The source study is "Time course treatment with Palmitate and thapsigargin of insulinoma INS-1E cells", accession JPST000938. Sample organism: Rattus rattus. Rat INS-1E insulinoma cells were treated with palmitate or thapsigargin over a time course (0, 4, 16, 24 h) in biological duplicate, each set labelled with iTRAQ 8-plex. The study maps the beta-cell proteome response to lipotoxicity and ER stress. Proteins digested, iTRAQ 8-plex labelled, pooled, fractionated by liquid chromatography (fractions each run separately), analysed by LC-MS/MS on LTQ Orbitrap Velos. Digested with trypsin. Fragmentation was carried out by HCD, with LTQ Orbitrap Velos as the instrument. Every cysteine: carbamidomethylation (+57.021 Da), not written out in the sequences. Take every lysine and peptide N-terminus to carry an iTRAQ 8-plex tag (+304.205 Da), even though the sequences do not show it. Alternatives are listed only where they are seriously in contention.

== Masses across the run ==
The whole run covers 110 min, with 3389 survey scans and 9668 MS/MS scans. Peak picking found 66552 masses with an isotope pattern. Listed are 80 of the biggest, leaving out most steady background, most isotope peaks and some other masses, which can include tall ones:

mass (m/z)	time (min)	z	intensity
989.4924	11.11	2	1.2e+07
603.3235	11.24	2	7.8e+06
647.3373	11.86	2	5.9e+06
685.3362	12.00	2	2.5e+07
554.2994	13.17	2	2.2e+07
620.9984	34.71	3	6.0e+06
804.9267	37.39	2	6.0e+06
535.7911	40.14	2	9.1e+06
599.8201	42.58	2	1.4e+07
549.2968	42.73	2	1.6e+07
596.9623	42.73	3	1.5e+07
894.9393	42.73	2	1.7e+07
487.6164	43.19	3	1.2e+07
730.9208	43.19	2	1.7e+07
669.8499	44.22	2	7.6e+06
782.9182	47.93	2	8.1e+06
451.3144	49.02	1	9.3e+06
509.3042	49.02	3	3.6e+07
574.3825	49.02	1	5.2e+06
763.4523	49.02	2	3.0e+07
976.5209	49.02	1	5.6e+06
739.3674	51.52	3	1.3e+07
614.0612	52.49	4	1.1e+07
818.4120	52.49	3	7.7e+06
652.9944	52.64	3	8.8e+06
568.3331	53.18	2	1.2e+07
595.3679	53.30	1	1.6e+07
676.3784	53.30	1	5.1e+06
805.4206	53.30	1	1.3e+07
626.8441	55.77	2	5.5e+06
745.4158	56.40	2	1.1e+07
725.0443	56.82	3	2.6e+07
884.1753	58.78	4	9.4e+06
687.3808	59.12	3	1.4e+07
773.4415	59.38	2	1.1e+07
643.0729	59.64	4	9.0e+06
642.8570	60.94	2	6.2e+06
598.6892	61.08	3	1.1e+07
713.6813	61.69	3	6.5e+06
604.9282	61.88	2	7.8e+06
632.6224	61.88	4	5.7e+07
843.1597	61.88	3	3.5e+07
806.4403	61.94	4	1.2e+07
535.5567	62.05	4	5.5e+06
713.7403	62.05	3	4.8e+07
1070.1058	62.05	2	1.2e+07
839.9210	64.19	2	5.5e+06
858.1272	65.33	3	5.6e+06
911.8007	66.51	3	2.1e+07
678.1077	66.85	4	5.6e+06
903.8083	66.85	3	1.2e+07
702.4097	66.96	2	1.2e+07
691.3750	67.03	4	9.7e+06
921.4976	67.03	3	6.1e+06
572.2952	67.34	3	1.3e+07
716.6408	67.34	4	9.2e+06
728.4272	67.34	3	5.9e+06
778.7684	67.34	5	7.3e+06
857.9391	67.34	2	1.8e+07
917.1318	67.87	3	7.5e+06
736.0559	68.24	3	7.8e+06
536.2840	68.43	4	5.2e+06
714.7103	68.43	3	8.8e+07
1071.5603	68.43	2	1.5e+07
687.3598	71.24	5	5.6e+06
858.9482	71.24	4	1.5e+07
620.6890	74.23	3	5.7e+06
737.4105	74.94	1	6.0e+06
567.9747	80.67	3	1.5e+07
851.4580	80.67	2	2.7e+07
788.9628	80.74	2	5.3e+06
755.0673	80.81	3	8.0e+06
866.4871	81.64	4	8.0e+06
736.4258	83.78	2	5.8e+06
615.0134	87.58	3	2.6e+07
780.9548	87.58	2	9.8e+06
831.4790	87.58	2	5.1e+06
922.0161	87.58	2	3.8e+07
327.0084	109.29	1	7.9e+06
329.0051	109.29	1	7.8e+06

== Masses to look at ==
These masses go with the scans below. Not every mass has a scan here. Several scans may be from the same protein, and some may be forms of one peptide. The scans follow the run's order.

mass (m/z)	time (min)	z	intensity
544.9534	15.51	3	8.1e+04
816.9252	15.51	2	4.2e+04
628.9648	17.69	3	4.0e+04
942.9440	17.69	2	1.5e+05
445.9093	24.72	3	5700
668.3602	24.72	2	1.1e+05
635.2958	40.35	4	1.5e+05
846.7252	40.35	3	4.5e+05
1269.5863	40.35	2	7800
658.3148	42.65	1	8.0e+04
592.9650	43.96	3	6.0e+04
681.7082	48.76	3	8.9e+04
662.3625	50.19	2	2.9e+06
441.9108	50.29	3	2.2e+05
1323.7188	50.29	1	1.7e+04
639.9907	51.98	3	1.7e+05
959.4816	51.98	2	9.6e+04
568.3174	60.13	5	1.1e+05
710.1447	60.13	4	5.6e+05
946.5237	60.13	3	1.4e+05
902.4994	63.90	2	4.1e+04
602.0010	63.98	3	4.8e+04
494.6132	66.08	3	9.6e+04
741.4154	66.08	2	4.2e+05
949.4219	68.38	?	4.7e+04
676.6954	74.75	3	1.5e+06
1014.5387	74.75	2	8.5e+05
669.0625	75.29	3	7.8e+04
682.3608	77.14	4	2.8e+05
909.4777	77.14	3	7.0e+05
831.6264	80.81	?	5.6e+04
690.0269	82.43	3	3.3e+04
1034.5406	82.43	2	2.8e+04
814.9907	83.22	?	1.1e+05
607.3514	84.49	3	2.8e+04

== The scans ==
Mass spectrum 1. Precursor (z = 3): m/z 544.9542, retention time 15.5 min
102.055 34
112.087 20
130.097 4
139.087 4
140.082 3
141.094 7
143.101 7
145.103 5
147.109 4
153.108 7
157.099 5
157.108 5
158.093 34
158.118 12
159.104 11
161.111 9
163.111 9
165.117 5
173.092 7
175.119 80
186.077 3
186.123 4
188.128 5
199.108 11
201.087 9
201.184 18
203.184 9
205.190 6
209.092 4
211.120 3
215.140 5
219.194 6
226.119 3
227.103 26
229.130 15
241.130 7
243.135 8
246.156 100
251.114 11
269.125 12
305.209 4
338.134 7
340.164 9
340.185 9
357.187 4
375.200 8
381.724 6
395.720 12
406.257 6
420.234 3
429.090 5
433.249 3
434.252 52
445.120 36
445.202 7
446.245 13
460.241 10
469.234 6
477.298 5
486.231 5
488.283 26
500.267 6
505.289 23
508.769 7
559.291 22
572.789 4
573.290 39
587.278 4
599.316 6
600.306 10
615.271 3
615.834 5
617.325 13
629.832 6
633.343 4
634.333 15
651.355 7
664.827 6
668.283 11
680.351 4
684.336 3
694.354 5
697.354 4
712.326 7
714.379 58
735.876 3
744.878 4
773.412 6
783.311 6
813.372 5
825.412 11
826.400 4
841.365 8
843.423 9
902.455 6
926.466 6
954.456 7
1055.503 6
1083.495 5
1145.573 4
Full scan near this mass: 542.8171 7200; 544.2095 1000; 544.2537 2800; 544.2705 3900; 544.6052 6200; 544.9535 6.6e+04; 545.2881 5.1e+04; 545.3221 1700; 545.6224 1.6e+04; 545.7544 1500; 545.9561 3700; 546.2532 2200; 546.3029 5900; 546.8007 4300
Top candidate: EAEREPELEAR
Probability correct: 0.99
From: Intraflagellar transport protein 140 homolog (Ift140, F1LY69, Rattus norvegicus)
Peak assignments:
imm E: 102.06
imm R-NH3: 112.09
y1-H2O: 157.11
y1-NH3: 158.09
AE-CO internal: 173.09
y1: 175.12
EP-CO internal: 199.11
AE internal: 201.09
EP-H2O internal: 209.09
EL-CO internal: 215.14
EP internal: 227.10
y2-NH3: 229.13
EL internal: 243.14
y2: 246.16
cleaved tag: 305.21
PEL internal: 340.19
y3-H2O: 357.19
y3: 375.20
b4(2+): 395.72
a1: 406.26
b1: 434.25
b5(2+): 460.24
EPEL internal: 469.23
a2: 477.30
AERE internal: 486.23
y4: 488.28
y8(2+): 500.27
b2: 505.29
b6(2+): 508.77
b7(2+): 573.29
y5-H2O: 599.32
y10(2+): 600.31
y5: 617.33
b8(2+): 629.83
b3: 634.33
b9(2+): 694.35
y6-NH3: 697.35
y6: 714.38
b4-NH3: 773.41
y7-H2O: 825.41
y7-NH3: 826.40
y7: 843.42
b5-NH3: 902.46
b7: 1145.57

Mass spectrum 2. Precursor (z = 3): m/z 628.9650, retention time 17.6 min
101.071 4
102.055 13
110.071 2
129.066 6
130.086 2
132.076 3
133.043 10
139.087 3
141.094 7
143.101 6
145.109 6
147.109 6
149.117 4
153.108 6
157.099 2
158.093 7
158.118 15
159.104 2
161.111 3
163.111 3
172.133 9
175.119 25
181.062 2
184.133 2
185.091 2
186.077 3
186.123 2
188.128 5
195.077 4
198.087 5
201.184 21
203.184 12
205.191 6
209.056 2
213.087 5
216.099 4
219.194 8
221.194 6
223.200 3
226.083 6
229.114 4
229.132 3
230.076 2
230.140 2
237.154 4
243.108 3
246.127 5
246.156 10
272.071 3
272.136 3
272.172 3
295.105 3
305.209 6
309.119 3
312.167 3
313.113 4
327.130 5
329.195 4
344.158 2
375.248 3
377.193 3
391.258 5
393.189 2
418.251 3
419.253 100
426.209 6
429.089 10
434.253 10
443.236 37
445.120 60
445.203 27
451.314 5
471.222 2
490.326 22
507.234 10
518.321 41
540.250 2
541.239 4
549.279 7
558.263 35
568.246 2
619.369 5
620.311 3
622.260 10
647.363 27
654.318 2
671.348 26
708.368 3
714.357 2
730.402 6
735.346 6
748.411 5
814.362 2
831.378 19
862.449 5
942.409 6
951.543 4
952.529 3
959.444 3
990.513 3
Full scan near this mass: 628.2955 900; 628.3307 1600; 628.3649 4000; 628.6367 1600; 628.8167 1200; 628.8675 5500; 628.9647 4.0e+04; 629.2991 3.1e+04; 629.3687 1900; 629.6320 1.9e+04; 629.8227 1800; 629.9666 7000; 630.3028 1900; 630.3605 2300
Top candidate: NVETNQCLDNM[+15.9949]AR
Probability correct: 0.99
From: Polypeptide N-acetylgalactosaminyltransferase 1 (Galnt1, Q10473, Rattus norvegicus)
Peak assignments:
imm Q: 101.07
imm E: 102.06
imm C(cam): 133.04
y1-NH3: 158.09
y1: 175.12
y2-NH3: 229.13
y2: 246.16
cleaved tag: 305.21
y3-CH4SO: 329.20
TNQ internal: 344.16
a1: 391.26
y3: 393.19
b1: 419.25
y4-CH4SO: 443.24
a2: 490.33
y4: 507.23
b2: 518.32
y5-CH4SO: 558.26
a3: 619.37
y5: 622.26
b3: 647.36
y6-CH4SO: 671.35
b4-H2O: 730.40
y6: 735.35
b4: 748.41
y7-CH4SO: 831.38
b5: 862.45
y8-CH4SO: 959.44
b6: 990.51

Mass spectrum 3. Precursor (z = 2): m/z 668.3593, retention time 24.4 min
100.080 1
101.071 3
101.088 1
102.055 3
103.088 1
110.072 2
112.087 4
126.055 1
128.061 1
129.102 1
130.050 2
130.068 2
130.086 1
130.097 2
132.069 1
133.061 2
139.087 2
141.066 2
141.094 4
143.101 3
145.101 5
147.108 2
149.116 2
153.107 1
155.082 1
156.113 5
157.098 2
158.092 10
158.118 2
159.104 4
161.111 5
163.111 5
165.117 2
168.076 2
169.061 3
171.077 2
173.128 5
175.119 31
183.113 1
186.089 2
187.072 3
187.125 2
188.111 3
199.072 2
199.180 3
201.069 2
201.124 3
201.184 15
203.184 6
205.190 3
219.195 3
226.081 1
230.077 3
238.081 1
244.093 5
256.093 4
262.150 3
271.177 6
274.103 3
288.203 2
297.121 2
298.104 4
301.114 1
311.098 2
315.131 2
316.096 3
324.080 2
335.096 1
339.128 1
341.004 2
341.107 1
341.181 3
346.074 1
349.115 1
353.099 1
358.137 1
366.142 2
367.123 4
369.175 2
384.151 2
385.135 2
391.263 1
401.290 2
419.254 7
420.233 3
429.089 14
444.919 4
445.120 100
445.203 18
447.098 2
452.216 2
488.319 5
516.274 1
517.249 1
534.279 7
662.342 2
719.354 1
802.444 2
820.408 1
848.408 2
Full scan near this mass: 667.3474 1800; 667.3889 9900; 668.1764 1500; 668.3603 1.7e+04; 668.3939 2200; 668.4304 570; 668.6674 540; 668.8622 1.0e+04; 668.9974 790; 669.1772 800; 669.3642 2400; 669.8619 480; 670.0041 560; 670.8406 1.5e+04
Top candidate: NDQGESLIR
Probability correct: 0.99
From: Protein MON2 homolog (Mon2, D3ZCG3, Rattus norvegicus)
Peak assignments:
imm Q: 101.07
imm E: 102.06
imm R-NH3: 112.09
y1-NH3: 158.09
y1: 175.12
y2-NH3: 271.18
y2: 288.20
a1: 391.26
y3: 401.29
b1: 419.25
y4: 488.32
b2-H2O: 516.27
b2-NH3: 517.25
b2: 534.28
b3: 662.34
b4: 719.35
y7: 802.44
a5: 820.41
b5: 848.41

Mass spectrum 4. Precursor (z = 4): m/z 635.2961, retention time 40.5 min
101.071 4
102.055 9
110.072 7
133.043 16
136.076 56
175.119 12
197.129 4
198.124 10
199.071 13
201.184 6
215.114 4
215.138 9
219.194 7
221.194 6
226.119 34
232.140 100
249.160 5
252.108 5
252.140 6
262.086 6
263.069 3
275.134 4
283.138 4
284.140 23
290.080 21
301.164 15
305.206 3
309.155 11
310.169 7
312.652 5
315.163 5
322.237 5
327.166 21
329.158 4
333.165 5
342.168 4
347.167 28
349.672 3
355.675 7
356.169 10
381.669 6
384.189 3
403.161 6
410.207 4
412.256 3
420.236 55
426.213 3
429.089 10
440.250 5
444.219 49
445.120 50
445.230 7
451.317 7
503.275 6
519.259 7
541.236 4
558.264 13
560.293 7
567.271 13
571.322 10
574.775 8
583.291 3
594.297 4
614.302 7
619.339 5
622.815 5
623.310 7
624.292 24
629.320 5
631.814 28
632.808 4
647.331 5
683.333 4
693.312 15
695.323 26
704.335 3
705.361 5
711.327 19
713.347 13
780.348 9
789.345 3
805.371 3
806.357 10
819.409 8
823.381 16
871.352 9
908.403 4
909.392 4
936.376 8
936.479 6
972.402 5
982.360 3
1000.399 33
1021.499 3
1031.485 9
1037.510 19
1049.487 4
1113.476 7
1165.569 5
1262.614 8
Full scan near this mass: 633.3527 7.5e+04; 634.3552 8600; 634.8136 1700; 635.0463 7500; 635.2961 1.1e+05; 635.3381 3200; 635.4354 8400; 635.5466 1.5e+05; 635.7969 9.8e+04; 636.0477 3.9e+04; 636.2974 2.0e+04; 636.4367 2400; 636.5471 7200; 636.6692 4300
Top candidate: DM[+15.9949]GSCEIYPQTIQHNPN[+0.9840]GR
Probability correct: 0.99
From: Coatomer subunit beta' (Copb2, O35142, Rattus norvegicus)
Peak assignments:
imm Q: 101.07
imm E: 102.06
imm H: 110.07
imm C(cam): 133.04
imm Y: 136.08
y1: 175.12
TI-H2O internal: 197.13
PQ-CO internal: 198.12
y2-NH3: 215.11
TI internal: 215.14
PQ internal: 226.12
y2: 232.14
HN internal: 252.11
CE-CO internal: 262.09
y7(3+): 275.13
CE internal: 290.08
PQT-H2O internal: 309.16
PQT internal: 327.17
y3-H2O: 329.16
y3: 347.17
CEI internal: 403.16
b1: 420.24
y4-H2O: 426.21
PQTI internal: 440.25
y4: 444.22
y4+i: 445.23
b2-CH4SO: 503.28
y9(2+): 519.26
y5-NH3: 541.24
y5: 558.26
b3-CH4SO: 560.29
b2: 567.27
y10-NH3(2+): 574.78
y10(2+): 583.29
y11-H2O(2+): 622.82
y11-NH3(2+): 623.31
b3: 624.29
y11(2+): 631.81
b4-CH4SO: 647.33
a4: 683.33
b4-H2O: 693.31
y6: 695.32
y12-H2O(2+): 704.34
PQTIQH internal: 705.36
b4: 711.33
y12(2+): 713.35
y7-NH3: 806.36
y7: 823.38
b5: 871.35
a6: 972.40
b6: 1000.40
y9: 1037.51
b7-CH4SO: 1049.49
b7: 1113.48
y10: 1165.57
y11: 1262.61

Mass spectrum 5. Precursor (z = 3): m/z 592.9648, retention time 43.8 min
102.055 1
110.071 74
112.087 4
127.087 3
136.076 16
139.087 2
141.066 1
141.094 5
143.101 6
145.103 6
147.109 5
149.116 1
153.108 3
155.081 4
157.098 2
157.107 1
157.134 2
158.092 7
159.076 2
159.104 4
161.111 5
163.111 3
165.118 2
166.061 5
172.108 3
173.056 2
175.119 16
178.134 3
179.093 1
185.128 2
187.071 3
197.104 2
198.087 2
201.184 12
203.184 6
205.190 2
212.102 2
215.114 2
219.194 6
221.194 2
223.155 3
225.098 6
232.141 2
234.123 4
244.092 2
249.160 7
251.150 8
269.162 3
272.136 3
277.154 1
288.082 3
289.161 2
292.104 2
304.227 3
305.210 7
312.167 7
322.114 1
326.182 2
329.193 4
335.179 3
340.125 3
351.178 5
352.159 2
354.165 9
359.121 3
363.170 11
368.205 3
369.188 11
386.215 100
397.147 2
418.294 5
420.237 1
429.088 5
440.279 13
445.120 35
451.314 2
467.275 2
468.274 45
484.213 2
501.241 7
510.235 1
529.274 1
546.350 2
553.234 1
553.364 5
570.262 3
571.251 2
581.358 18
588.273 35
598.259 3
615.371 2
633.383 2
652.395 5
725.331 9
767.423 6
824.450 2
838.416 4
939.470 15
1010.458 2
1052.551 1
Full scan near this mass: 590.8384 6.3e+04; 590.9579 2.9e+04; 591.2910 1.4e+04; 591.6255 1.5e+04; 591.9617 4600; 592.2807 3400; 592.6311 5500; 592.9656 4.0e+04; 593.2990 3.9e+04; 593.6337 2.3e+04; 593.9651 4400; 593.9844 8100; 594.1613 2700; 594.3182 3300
Top candidate: YLADGDLHSDGPGR
Probability correct: 0.99
From: Claspin (Clspn, D3ZHC3, Rattus norvegicus)
Peak assignments:
imm H: 110.07
imm R-NH3: 112.09
GP-CO internal: 127.09
imm Y: 136.08
GP internal: 155.08
y1-H2O: 157.11
LA-CO internal: 157.13
y1-NH3: 158.09
AD-CO internal: 159.08
DG internal: 173.06
y1: 175.12
LA internal: 185.13
AD internal: 187.07
HS-CO internal: 197.10
GPG internal: 212.10
y2-NH3: 215.11
LH-CO internal: 223.16
HS internal: 225.10
y2: 232.14
ADG internal: 244.09
LH internal: 251.15
DGD internal: 288.08
cleaved tag: 305.21
y3-NH3: 312.17
HSD-H2O internal: 322.11
y3: 329.19
HSD internal: 340.13
y7-H2O(2+): 354.17
ADGD internal: 359.12
y7(2+): 363.17
y4-H2O: 368.21
y4-NH3: 369.19
y4: 386.22
HSDG internal: 397.15
a1: 440.28
b1: 468.27
y5-NH3: 484.21
y5: 501.24
a2: 553.36
y6-H2O: 570.26
y6-NH3: 571.25
b2: 581.36
y6: 588.27
b3: 652.40
y7: 725.33
b4: 767.42
b5: 824.45
y8: 838.42
b6: 939.47
y10: 1010.46
b7: 1052.55

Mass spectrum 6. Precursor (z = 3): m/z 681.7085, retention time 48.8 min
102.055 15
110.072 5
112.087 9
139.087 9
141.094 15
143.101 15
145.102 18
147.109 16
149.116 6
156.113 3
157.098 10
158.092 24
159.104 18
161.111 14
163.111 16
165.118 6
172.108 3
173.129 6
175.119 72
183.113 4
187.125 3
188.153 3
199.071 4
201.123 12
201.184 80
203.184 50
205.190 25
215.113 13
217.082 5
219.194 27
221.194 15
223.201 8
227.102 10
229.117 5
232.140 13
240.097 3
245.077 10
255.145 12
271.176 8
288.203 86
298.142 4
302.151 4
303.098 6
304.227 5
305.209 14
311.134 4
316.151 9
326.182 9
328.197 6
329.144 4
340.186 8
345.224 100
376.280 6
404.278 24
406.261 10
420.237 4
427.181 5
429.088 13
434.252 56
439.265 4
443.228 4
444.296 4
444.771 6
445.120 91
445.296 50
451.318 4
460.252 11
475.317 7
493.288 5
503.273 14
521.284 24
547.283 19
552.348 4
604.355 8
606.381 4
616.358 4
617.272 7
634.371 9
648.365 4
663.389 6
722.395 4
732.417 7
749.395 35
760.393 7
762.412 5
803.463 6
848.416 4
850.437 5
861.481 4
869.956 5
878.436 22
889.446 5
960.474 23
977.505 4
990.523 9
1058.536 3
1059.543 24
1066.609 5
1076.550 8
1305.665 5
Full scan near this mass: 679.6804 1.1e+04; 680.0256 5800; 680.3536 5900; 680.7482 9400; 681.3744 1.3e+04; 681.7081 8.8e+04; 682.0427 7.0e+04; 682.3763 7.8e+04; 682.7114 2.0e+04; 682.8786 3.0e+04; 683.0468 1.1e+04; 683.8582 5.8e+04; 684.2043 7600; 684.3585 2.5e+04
Top candidate: ESLDEVSKSDLGR
Probability correct: 0.99
From: Mitochondrial import inner membrane translocase subunit TIM44 (Timm44, O35094, Rattus norvegicus)
Peak assignments:
imm E: 102.06
imm R-NH3: 112.09
y1-NH3: 158.09
y1: 175.12
y2-NH3: 215.11
y2: 232.14
SLD-H2O internal: 298.14
cleaved tag: 305.21
SLD internal: 316.15
y3-NH3: 328.20
y3: 345.22
a1: 406.26
b1: 434.25
y4-NH3: 443.23
y4: 460.25
a2: 493.29
b2-H2O: 503.27
b2: 521.28
y5: 547.28
a3: 606.38
b3-H2O: 616.36
b3: 634.37
SKSD internal: 722.40
b4: 749.40
a5: 850.44
b5: 878.44
b6: 977.51
y7: 1066.61

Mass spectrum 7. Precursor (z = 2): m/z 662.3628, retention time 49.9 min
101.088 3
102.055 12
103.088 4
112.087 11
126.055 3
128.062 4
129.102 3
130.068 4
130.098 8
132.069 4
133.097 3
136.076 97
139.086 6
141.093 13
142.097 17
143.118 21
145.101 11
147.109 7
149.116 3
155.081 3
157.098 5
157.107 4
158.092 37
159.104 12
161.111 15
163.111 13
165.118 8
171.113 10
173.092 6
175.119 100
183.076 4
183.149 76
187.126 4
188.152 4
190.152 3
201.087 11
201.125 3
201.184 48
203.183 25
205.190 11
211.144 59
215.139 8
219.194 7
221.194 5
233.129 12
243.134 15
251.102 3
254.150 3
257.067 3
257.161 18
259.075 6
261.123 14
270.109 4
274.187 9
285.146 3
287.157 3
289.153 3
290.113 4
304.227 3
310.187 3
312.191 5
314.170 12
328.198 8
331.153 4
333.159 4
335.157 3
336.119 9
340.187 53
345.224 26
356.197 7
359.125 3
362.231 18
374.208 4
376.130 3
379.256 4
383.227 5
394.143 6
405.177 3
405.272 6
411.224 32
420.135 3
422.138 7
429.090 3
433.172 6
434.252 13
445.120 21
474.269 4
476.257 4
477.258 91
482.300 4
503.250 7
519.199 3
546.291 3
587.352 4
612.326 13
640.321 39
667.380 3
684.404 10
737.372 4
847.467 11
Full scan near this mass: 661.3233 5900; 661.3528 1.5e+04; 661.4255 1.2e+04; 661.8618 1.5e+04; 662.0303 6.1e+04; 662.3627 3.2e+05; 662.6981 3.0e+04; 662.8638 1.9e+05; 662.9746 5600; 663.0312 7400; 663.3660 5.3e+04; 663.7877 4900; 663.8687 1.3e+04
Top candidate: GDYPLEAVR
Probability correct: 0.99
From: Pyruvate kinase PKM (Pkm, P11980, Rattus norvegicus)
Peak assignments:
imm E: 102.06
imm R-NH3: 112.09
imm Y: 136.08
y1-H2O: 157.11
y1-NH3: 158.09
y1: 175.12
y2-NH3: 257.16
y2: 274.19
LEA internal: 314.17
y3-NH3: 328.20
PLE internal: 340.19
y3: 345.22
b1: 362.23
YPL internal: 374.21
PLEA internal: 411.22
y4: 474.27
b2: 477.26
YPLE internal: 503.25
y5: 587.35
a3: 612.33
b3: 640.32
y6-NH3: 667.38
y6: 684.40
b4: 737.37
y7: 847.47

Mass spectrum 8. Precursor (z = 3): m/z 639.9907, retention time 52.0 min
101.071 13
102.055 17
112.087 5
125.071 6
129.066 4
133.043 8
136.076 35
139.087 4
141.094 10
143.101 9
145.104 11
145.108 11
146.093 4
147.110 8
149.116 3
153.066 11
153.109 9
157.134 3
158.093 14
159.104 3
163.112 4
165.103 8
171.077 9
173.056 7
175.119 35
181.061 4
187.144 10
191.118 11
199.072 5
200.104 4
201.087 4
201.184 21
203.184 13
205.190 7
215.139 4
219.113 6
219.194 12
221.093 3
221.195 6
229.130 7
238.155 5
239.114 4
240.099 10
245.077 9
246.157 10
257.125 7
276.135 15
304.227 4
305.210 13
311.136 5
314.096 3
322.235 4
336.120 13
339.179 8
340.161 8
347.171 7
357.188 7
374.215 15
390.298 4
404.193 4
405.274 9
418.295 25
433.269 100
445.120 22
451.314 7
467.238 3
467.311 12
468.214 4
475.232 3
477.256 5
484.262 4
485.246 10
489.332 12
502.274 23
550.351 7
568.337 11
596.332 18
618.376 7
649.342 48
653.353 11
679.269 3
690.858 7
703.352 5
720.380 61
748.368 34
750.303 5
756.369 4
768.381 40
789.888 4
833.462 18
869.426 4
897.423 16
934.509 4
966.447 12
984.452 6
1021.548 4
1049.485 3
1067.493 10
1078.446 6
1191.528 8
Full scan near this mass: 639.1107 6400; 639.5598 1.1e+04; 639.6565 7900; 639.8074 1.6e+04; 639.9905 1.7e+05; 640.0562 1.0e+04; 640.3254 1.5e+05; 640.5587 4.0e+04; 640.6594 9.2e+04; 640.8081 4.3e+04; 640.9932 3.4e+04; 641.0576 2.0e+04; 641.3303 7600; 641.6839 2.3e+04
Top candidate: QYGDESTLAFQQAR
Probability correct: 0.99
From: Phosphatidylinositol 4-kinase alpha (Pi4ka, O08662, Rattus norvegicus)
Peak assignments:
imm Q: 101.07
imm E: 102.06
imm R-NH3: 112.09
imm Y: 136.08
y1-NH3: 158.09
GD internal: 173.06
y1: 175.12
TL-CO internal: 187.14
AF-CO internal: 191.12
QA internal: 200.10
TL internal: 215.14
AF internal: 219.11
YG internal: 221.09
y2-NH3: 229.13
DE internal: 245.08
y2: 246.16
QQ internal: 257.13
FQ internal: 276.14
cleaved tag: 305.21
YGD internal: 336.12
AFQ internal: 347.17
y3-NH3: 357.19
y3: 374.22
FQQ internal: 404.19
a1: 405.27
b1: 433.27
AFQQ internal: 475.23
y4-H2O: 484.26
y4-NH3: 485.25
y4: 502.27
a2: 568.34
b2: 596.33
y5: 649.34
b3: 653.35
y6-NH3: 703.35
y6: 720.38
b4: 768.38
y7: 833.46
a5: 869.43
b5: 897.42
y8: 934.51
b6-H2O: 966.45
b6: 984.45
y9: 1021.55
b7-H2O: 1067.49

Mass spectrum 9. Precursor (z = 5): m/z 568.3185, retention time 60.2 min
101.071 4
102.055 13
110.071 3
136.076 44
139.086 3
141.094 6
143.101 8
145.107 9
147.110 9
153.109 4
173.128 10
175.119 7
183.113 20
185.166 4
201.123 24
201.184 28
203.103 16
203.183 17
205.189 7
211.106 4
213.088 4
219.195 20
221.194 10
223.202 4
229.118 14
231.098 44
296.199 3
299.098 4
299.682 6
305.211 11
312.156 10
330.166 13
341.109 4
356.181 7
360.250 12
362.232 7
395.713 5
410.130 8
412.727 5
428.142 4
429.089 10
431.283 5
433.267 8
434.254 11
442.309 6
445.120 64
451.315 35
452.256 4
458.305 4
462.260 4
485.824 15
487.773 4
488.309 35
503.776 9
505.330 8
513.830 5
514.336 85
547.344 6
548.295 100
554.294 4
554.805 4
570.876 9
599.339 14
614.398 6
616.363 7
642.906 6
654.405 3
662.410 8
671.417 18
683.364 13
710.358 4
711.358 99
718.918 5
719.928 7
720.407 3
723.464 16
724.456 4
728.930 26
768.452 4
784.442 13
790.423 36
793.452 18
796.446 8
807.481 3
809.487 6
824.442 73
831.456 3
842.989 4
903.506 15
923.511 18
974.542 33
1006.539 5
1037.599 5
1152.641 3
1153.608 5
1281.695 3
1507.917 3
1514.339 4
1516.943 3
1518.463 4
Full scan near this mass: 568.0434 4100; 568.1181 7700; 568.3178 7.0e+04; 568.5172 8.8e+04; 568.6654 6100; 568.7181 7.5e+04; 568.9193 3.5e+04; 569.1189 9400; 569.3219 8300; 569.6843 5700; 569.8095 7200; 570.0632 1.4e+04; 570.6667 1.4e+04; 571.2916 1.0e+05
Top candidate: GADYLVTEVEN[+0.9840]GGSLGSKK
Probability correct: 0.99
From: Pyruvate kinase PKM (Pkm, P11980, Rattus norvegicus)
Peak assignments:
imm E: 102.06
imm Y: 136.08
VT-CO internal: 173.13
VT-H2O internal: 183.11
VT internal: 201.12
TE-CO internal: 203.10
EV-H2O internal: 211.11
TE-H2O internal: 213.09
EV internal: 229.12
TE internal: 231.10
cleaved tag: 305.21
VTE-H2O internal: 312.16
VTE internal: 330.17
b1: 362.23
b2: 433.27
y2(2+): 442.31
y1: 451.32
y3(2+): 485.82
y4-H2O(2+): 505.33
y4(2+): 514.34
b3: 548.30
y5(2+): 570.88
y6(2+): 614.40
y7(2+): 642.91
y8-H2O(2+): 662.41
y8(2+): 671.42
a4: 683.36
b4: 711.36
y9-H2O(2+): 719.93
y9(2+): 728.93
y10-H2O(2+): 784.44
y10(2+): 793.45
a5: 796.45
b5: 824.44
y11(2+): 842.99
b6: 923.51
b7-H2O: 1006.54
b8: 1153.61

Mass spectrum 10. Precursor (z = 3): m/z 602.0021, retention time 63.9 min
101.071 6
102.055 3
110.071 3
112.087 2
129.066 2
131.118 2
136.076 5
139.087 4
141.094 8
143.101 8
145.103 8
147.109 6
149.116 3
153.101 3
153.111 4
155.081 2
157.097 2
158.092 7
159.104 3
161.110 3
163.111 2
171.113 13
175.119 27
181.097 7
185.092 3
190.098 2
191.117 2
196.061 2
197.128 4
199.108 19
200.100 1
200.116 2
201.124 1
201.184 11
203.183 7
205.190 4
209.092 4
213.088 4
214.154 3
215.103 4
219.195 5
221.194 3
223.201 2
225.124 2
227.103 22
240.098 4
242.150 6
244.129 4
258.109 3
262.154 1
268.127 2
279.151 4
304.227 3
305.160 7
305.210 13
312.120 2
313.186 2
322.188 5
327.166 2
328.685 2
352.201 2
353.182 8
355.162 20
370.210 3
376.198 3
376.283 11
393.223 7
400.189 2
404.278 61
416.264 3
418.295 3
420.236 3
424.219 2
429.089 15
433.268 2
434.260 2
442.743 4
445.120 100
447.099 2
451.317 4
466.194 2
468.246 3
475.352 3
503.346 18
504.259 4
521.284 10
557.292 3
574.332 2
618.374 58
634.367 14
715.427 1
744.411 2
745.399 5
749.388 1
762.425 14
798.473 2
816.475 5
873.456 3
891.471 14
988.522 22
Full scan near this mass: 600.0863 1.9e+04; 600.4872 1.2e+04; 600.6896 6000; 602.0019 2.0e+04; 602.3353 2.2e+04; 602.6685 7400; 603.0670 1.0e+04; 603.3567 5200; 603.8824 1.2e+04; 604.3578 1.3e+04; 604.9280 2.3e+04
Top candidate: VVDPTPEQLQAFR
Probability correct: 0.99
From: RAF proto-oncogene serine/threonine-protein kinase (Raf1, P11345, Rattus norvegicus)
Peak assignments:
imm Q: 101.07
imm E: 102.06
imm R-NH3: 112.09
y1-NH3: 158.09
PT-CO internal: 171.11
y1: 175.12
PT-H2O internal: 181.10
DP-CO internal: 185.09
PT internal: 199.11
QA internal: 200.10
PE-H2O internal: 209.09
DP internal: 213.09
QL-CO internal: 214.15
VD internal: 215.10
PE internal: 227.10
EQ-H2O internal: 240.10
QL internal: 242.15
EQ internal: 258.11
y2-NH3: 305.16
cleaved tag: 305.21
LQA internal: 313.19
y2: 322.19
PEQ internal: 355.16
QLQ internal: 370.21
y3-NH3: 376.20
a1: 376.28
y3: 393.22
b1: 404.28
PEQL internal: 468.25
a2: 475.35
b2: 503.35
y4-NH3: 504.26
y4: 521.28
b3: 618.37
y5: 634.37
b4: 715.43
y6-NH3: 745.40
y6: 762.43
b5-H2O: 798.47
b5: 816.48
y7-H2O: 873.46
y7: 891.47
y8: 988.52

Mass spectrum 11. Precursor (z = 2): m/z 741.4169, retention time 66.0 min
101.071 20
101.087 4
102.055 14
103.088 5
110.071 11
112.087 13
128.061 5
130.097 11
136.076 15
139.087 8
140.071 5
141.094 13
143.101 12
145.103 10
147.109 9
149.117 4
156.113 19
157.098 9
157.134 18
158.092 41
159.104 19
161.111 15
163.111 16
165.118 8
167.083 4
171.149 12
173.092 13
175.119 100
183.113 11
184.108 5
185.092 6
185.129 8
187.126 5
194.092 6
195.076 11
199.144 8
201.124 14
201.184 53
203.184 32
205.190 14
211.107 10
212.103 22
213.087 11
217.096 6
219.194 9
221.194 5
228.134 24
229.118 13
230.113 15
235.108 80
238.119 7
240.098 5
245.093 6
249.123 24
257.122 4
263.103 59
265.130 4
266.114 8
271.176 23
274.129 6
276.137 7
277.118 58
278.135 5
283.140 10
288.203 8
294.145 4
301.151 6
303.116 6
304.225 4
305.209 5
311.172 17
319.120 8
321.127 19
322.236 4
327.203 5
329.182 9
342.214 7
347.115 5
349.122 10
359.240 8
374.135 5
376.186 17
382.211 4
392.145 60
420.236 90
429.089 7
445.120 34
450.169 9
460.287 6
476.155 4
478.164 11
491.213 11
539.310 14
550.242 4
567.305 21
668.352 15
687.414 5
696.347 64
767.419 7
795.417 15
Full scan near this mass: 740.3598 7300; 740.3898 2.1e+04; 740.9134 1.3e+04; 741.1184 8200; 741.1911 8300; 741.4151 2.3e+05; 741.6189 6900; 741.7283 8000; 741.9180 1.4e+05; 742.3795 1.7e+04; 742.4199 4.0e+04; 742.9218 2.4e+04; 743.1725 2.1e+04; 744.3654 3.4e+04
Top candidate: DFEVVQTALR
Probability correct: 0.99
From: Integrator complex subunit 1 (Ints1, F1M8D7, Rattus norvegicus)
Peak assignments:
imm Q: 101.07
imm E: 102.06
imm R-NH3: 112.09
y1-NH3: 158.09
y1: 175.12
y2-NH3: 271.18
QTA-H2O internal: 283.14
y2: 288.20
QTA internal: 301.15
cleaved tag: 305.21
VQT-H2O internal: 311.17
VVQ internal: 327.20
VQT internal: 329.18
y3-NH3: 342.21
y3: 359.24
FEV internal: 376.19
b1: 420.24
y4: 460.29
a2: 539.31
b2: 567.31
a3: 668.35
y6: 687.41
b3: 696.35
a4: 767.42
b4: 795.42

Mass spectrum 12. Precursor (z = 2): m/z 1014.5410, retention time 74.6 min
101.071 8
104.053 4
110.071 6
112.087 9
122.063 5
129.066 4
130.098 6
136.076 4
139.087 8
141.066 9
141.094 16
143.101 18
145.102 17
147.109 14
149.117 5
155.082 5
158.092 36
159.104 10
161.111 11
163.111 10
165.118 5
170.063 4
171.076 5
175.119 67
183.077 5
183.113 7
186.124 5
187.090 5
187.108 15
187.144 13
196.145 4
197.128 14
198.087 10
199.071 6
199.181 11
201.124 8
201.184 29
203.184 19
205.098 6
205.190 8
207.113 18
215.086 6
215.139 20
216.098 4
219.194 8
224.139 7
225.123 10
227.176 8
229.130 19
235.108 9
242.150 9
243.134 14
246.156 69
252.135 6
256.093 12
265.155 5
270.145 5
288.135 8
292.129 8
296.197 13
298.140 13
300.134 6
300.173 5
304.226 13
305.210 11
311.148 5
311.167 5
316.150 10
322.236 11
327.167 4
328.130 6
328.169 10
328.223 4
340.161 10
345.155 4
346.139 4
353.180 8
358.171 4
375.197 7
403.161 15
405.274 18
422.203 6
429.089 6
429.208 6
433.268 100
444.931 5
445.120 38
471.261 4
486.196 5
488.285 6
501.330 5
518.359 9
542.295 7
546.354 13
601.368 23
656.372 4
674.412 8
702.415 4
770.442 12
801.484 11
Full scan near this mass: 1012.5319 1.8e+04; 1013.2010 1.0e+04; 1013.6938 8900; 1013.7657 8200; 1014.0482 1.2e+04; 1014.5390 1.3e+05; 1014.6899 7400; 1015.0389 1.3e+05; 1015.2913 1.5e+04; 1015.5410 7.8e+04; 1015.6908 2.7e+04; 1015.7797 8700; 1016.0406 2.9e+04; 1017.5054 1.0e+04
Top candidate: QLQSFGM[+15.9949]DVTLLEAR
Probability correct: 0.99
From: Lysine-specific histone demethylase (Kdm1a, A0ABK0LI04, Rattus norvegicus)
Peak assignments:
imm Q: 101.07
imm M: 104.05
imm R-NH3: 112.09
y1-NH3: 158.09
y1: 175.12
y2-NH3: 229.13
y2: 246.16
SFG internal: 292.13
DVT-H2O internal: 298.14
cleaved tag: 305.21
DVT internal: 316.15
TLL internal: 328.22
y3-NH3: 358.17
y3: 375.20
a1: 405.27
b1: 433.27
y4-NH3: 471.26
y4: 488.29
a2: 518.36
b2: 546.35
y5: 601.37
b3: 674.41
y6: 702.42
y7: 801.48

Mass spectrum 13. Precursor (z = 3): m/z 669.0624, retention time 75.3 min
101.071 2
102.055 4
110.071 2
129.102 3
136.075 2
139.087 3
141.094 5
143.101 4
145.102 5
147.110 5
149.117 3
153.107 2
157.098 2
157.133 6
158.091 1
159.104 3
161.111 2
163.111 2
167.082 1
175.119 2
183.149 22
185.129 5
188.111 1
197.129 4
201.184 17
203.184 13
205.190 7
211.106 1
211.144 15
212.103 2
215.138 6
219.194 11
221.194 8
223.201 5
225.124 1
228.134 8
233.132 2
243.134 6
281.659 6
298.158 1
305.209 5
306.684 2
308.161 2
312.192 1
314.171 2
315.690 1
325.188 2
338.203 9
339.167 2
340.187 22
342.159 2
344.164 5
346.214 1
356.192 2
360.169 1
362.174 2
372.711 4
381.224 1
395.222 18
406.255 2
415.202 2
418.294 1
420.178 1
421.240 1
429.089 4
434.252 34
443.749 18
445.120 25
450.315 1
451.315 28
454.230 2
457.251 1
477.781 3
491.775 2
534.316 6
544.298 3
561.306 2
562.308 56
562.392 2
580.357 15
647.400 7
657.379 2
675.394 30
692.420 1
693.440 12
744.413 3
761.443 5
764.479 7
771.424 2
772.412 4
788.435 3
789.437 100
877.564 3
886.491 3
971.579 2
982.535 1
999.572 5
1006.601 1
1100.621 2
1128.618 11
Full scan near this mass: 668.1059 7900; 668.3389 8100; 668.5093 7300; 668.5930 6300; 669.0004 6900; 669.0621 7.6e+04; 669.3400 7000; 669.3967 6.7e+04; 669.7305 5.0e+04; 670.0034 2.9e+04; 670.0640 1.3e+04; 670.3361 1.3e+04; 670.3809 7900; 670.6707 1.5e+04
Top candidate: EQINPLEIALEK
Probability correct: 0.99
From: DNA repair protein RAD50 (Rad50, Q9JIL8, Rattus norvegicus)
Peak assignments:
imm Q: 101.07
imm E: 102.06
IA-CO internal: 157.13
PL-CO internal: 183.15
IA internal: 185.13
PL internal: 211.14
NP internal: 212.10
LE-CO internal: 215.14
LE-H2O internal: 225.12
IN internal: 228.13
LE internal: 243.13
cleaved tag: 305.21
EIA internal: 314.17
INP internal: 325.19
PLE internal: 340.19
QIN internal: 356.19
a1: 406.26
b1: 434.25
y1: 451.32
NPLE internal: 454.23
a2: 534.32
b2-H2O: 544.30
b2: 562.31
y2: 580.36
a3: 647.40
b3-H2O: 657.38
b3: 675.39
y3: 693.44
a4: 761.44
y4: 764.48
b4-H2O: 771.42
b4-NH3: 772.41
b4: 789.44
y5: 877.56
b5: 886.49
a6: 971.58
b6-NH3: 982.54
b6: 999.57
y6: 1006.60
a7: 1100.62
b7: 1128.62

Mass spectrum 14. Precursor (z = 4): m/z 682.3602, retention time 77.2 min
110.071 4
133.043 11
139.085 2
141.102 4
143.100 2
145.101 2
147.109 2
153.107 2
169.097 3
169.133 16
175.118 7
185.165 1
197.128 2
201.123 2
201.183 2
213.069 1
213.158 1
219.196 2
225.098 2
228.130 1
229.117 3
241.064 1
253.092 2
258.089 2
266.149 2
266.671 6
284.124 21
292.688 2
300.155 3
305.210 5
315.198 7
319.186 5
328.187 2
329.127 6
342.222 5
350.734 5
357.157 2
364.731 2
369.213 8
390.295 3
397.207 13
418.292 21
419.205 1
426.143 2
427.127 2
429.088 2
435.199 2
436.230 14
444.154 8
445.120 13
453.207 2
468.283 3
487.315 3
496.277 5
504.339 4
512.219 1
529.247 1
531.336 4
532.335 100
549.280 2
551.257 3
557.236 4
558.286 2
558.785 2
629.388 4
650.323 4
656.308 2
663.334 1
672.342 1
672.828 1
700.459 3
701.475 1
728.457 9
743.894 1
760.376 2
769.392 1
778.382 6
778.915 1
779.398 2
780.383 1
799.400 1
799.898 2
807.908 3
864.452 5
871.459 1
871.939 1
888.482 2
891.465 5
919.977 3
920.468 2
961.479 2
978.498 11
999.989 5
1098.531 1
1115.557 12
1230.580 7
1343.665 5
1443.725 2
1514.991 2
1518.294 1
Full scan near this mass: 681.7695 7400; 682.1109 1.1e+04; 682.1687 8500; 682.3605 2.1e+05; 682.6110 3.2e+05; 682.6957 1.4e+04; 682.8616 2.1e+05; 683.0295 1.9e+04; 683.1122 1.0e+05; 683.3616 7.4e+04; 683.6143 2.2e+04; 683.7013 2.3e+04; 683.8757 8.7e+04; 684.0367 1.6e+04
Top candidate: INPVCPADLVIDHSIQVDFNR
Probability correct: 0.99
From: Aconitase 1 (Aco1, A0A8I5ZLC2, Rattus norvegicus)
Peak assignments:
imm H: 110.07
imm C(cam): 133.04
PA-CO internal: 141.10
PA internal: 169.10
PV-CO internal: 169.13
y1: 175.12
LV-CO internal: 185.17
PV internal: 197.13
SI internal: 201.12
LV internal: 213.16
HS internal: 225.10
QV internal: 228.13
DL internal: 229.12
DH internal: 253.09
CP internal: 258.09
PAD internal: 284.12
ADL internal: 300.16
cleaved tag: 305.21
DLV internal: 328.19
CPA internal: 329.13
PVC internal: 357.16
a1: 390.30
PADL internal: 397.21
b1: 418.29
y3-NH3: 419.21
y3: 436.23
CPAD internal: 444.15
IDHS internal: 453.21
PADLV internal: 496.28
a2: 504.34
b2: 532.34
y9-H2O(2+): 549.28
y4: 551.26
y9(2+): 558.29
y9(2+)+i: 558.79
b3: 629.39
y5: 650.32
y11-H2O(2+): 663.33
y11(2+): 672.34
a4: 700.46
b4: 728.46
y6-H2O: 760.38
y6: 778.38
y6+i: 779.40
y15(2+): 871.46
b5: 888.48
y7: 891.47
y16(2+): 919.98
y16(2+)+i: 920.47
y8-NH3: 961.48
y8: 978.50
y17(2+): 999.99
y9-NH3: 1098.53
y9: 1115.56
y10: 1230.58
y11: 1343.67

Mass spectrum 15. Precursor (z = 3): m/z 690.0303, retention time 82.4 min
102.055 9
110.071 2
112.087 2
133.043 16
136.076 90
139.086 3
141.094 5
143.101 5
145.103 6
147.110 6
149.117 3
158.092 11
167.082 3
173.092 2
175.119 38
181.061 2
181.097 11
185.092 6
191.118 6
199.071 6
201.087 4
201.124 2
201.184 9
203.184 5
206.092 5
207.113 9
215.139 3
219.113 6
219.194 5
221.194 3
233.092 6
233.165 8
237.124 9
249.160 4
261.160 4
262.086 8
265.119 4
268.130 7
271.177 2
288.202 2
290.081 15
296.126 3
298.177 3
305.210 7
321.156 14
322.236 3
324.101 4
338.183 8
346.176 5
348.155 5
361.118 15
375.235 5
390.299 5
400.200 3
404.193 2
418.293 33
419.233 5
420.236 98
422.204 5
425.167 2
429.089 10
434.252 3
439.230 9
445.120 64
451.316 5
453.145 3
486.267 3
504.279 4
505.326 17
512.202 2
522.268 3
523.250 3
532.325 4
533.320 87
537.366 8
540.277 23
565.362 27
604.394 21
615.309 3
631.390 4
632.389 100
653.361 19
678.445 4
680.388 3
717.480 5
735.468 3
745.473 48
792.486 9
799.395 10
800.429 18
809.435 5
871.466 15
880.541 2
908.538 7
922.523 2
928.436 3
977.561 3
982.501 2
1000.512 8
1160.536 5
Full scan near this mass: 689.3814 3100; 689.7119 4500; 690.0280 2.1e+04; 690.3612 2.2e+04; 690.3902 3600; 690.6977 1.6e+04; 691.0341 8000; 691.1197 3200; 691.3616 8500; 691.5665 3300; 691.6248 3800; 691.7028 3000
Top candidate: DLVLYCEAFLTTYR
Probability correct: 0.99
From: CRK SH3-binding GNRP (Rapgef1, F1M8L9, Rattus norvegicus)
Peak assignments:
imm E: 102.06
imm R-NH3: 112.09
imm C(cam): 133.04
imm Y: 136.08
y1-NH3: 158.09
EA-CO internal: 173.09
y1: 175.12
AF-CO internal: 191.12
EA internal: 201.09
LT internal: 215.14
AF internal: 219.11
FL-CO internal: 233.17
TY-CO internal: 237.12
FL internal: 261.16
CE-CO internal: 262.09
TY internal: 265.12
CE internal: 290.08
cleaved tag: 305.21
y2-NH3: 321.16
YC internal: 324.10
y2: 338.18
EAF internal: 348.16
CEA internal: 361.12
b1: 420.24
y3-NH3: 422.20
y3: 439.23
YCE internal: 453.15
a2: 505.33
y4-H2O: 522.27
y4-NH3: 523.25
b2: 533.32
y4: 540.28
a3: 604.39
b3: 632.39
y5: 653.36
a4: 717.48
b4: 745.47
y6: 800.43
y7: 871.47
a5: 880.54
b5: 908.54
y8-H2O: 982.50
y8: 1000.51
y9: 1160.54

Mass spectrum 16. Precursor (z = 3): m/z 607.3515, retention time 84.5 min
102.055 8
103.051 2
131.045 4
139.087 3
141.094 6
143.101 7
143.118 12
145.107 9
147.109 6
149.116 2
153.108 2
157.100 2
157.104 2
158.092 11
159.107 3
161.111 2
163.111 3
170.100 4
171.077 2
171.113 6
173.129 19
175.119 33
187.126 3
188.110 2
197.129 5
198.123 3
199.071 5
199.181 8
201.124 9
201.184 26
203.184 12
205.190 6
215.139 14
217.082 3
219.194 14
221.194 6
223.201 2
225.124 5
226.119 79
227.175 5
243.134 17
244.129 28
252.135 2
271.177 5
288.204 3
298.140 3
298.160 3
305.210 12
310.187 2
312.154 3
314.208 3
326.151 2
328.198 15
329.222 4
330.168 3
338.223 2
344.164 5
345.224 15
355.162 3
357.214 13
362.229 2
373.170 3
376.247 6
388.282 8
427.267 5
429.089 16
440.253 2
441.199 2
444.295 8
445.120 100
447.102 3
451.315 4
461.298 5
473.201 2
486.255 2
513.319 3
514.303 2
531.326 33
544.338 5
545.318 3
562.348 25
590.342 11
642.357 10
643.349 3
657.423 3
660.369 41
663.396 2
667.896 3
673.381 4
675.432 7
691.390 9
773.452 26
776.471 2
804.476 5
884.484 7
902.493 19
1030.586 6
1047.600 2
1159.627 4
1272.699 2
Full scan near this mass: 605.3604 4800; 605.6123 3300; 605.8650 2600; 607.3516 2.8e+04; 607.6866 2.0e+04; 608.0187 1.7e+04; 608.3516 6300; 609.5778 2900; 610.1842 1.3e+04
Top candidate: none found

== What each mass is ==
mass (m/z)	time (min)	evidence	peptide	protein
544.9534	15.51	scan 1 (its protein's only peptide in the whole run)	EAEREPELEAR	Ift140 (rests on one peptide)
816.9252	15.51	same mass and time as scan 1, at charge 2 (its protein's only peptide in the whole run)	EAEREPELEAR	Ift140 (rests on one peptide)
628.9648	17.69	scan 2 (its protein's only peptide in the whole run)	NVETNQCLDNM[+15.9949]AR	Galnt1 (rests on one peptide)
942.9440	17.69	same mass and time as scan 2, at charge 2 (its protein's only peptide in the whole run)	NVETNQCLDNM[+15.9949]AR	Galnt1 (rests on one peptide)
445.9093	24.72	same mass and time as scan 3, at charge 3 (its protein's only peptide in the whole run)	NDQGESLIR	Mon2 (rests on one peptide)
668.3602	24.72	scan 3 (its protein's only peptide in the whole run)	NDQGESLIR	Mon2 (rests on one peptide)
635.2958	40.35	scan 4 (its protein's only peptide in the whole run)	DM[+15.9949]GSCEIYPQTIQHNPN[+0.9840]GR	Copb2 (rests on one peptide)
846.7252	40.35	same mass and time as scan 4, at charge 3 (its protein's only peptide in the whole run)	DM[+15.9949]GSCEIYPQTIQHNPN[+0.9840]GR	Copb2 (rests on one peptide)
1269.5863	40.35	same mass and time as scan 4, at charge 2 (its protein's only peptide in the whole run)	DM[+15.9949]GSCEIYPQTIQHNPN[+0.9840]GR	Copb2 (rests on one peptide)
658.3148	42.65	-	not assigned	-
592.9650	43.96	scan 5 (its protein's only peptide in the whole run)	YLADGDLHSDGPGR	Clspn (rests on one peptide)
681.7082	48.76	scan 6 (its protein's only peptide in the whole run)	ESLDEVSKSDLGR	Timm44 (rests on one peptide)
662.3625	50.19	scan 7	GDYPLEAVR	Pkm
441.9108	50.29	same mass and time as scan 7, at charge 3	GDYPLEAVR	Pkm
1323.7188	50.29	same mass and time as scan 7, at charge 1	GDYPLEAVR	Pkm
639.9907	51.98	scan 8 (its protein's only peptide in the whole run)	QYGDESTLAFQQAR	Pi4ka (rests on one peptide)
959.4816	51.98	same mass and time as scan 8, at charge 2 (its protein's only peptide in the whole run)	QYGDESTLAFQQAR	Pi4ka (rests on one peptide)
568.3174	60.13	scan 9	GADYLVTEVEN[+0.9840]GGSLGSKK	Pkm
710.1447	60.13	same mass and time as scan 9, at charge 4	GADYLVTEVEN[+0.9840]GGSLGSKK	Pkm
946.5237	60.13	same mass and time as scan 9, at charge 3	GADYLVTEVEN[+0.9840]GGSLGSKK	Pkm
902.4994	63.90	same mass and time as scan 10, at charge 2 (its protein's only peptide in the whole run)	VVDPTPEQLQAFR	Raf1 (rests on one peptide)
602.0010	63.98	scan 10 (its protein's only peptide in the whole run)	VVDPTPEQLQAFR	Raf1 (rests on one peptide)
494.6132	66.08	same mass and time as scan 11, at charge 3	DFEVVQTALR	Ints1
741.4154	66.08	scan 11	DFEVVQTALR	Ints1
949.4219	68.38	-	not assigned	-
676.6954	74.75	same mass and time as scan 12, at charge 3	QLQSFGM[+15.9949]DVTLLEAR	Kdm1a
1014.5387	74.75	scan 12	QLQSFGM[+15.9949]DVTLLEAR	Kdm1a
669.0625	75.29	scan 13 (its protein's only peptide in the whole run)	EQINPLEIALEK	Rad50 (rests on one peptide)
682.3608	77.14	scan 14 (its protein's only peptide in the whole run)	INPVCPADLVIDHSIQVDFNR	Aco1 (rests on one peptide)
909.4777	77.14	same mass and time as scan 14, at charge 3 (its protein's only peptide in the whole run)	INPVCPADLVIDHSIQVDFNR	Aco1 (rests on one peptide)
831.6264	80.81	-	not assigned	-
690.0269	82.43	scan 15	DLVLYCEAFLTTYR	Rapgef1
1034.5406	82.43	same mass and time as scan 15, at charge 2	DLVLYCEAFLTTYR	Rapgef1
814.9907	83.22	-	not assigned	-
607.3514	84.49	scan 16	not assigned	-

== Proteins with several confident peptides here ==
- Scans 7 and 9: 2 peptides of Pyruvate kinase PKM (Pkm, P11980, Rattus norvegicus). These scans cover residues 189-207 and 368-376 of its 531 residues.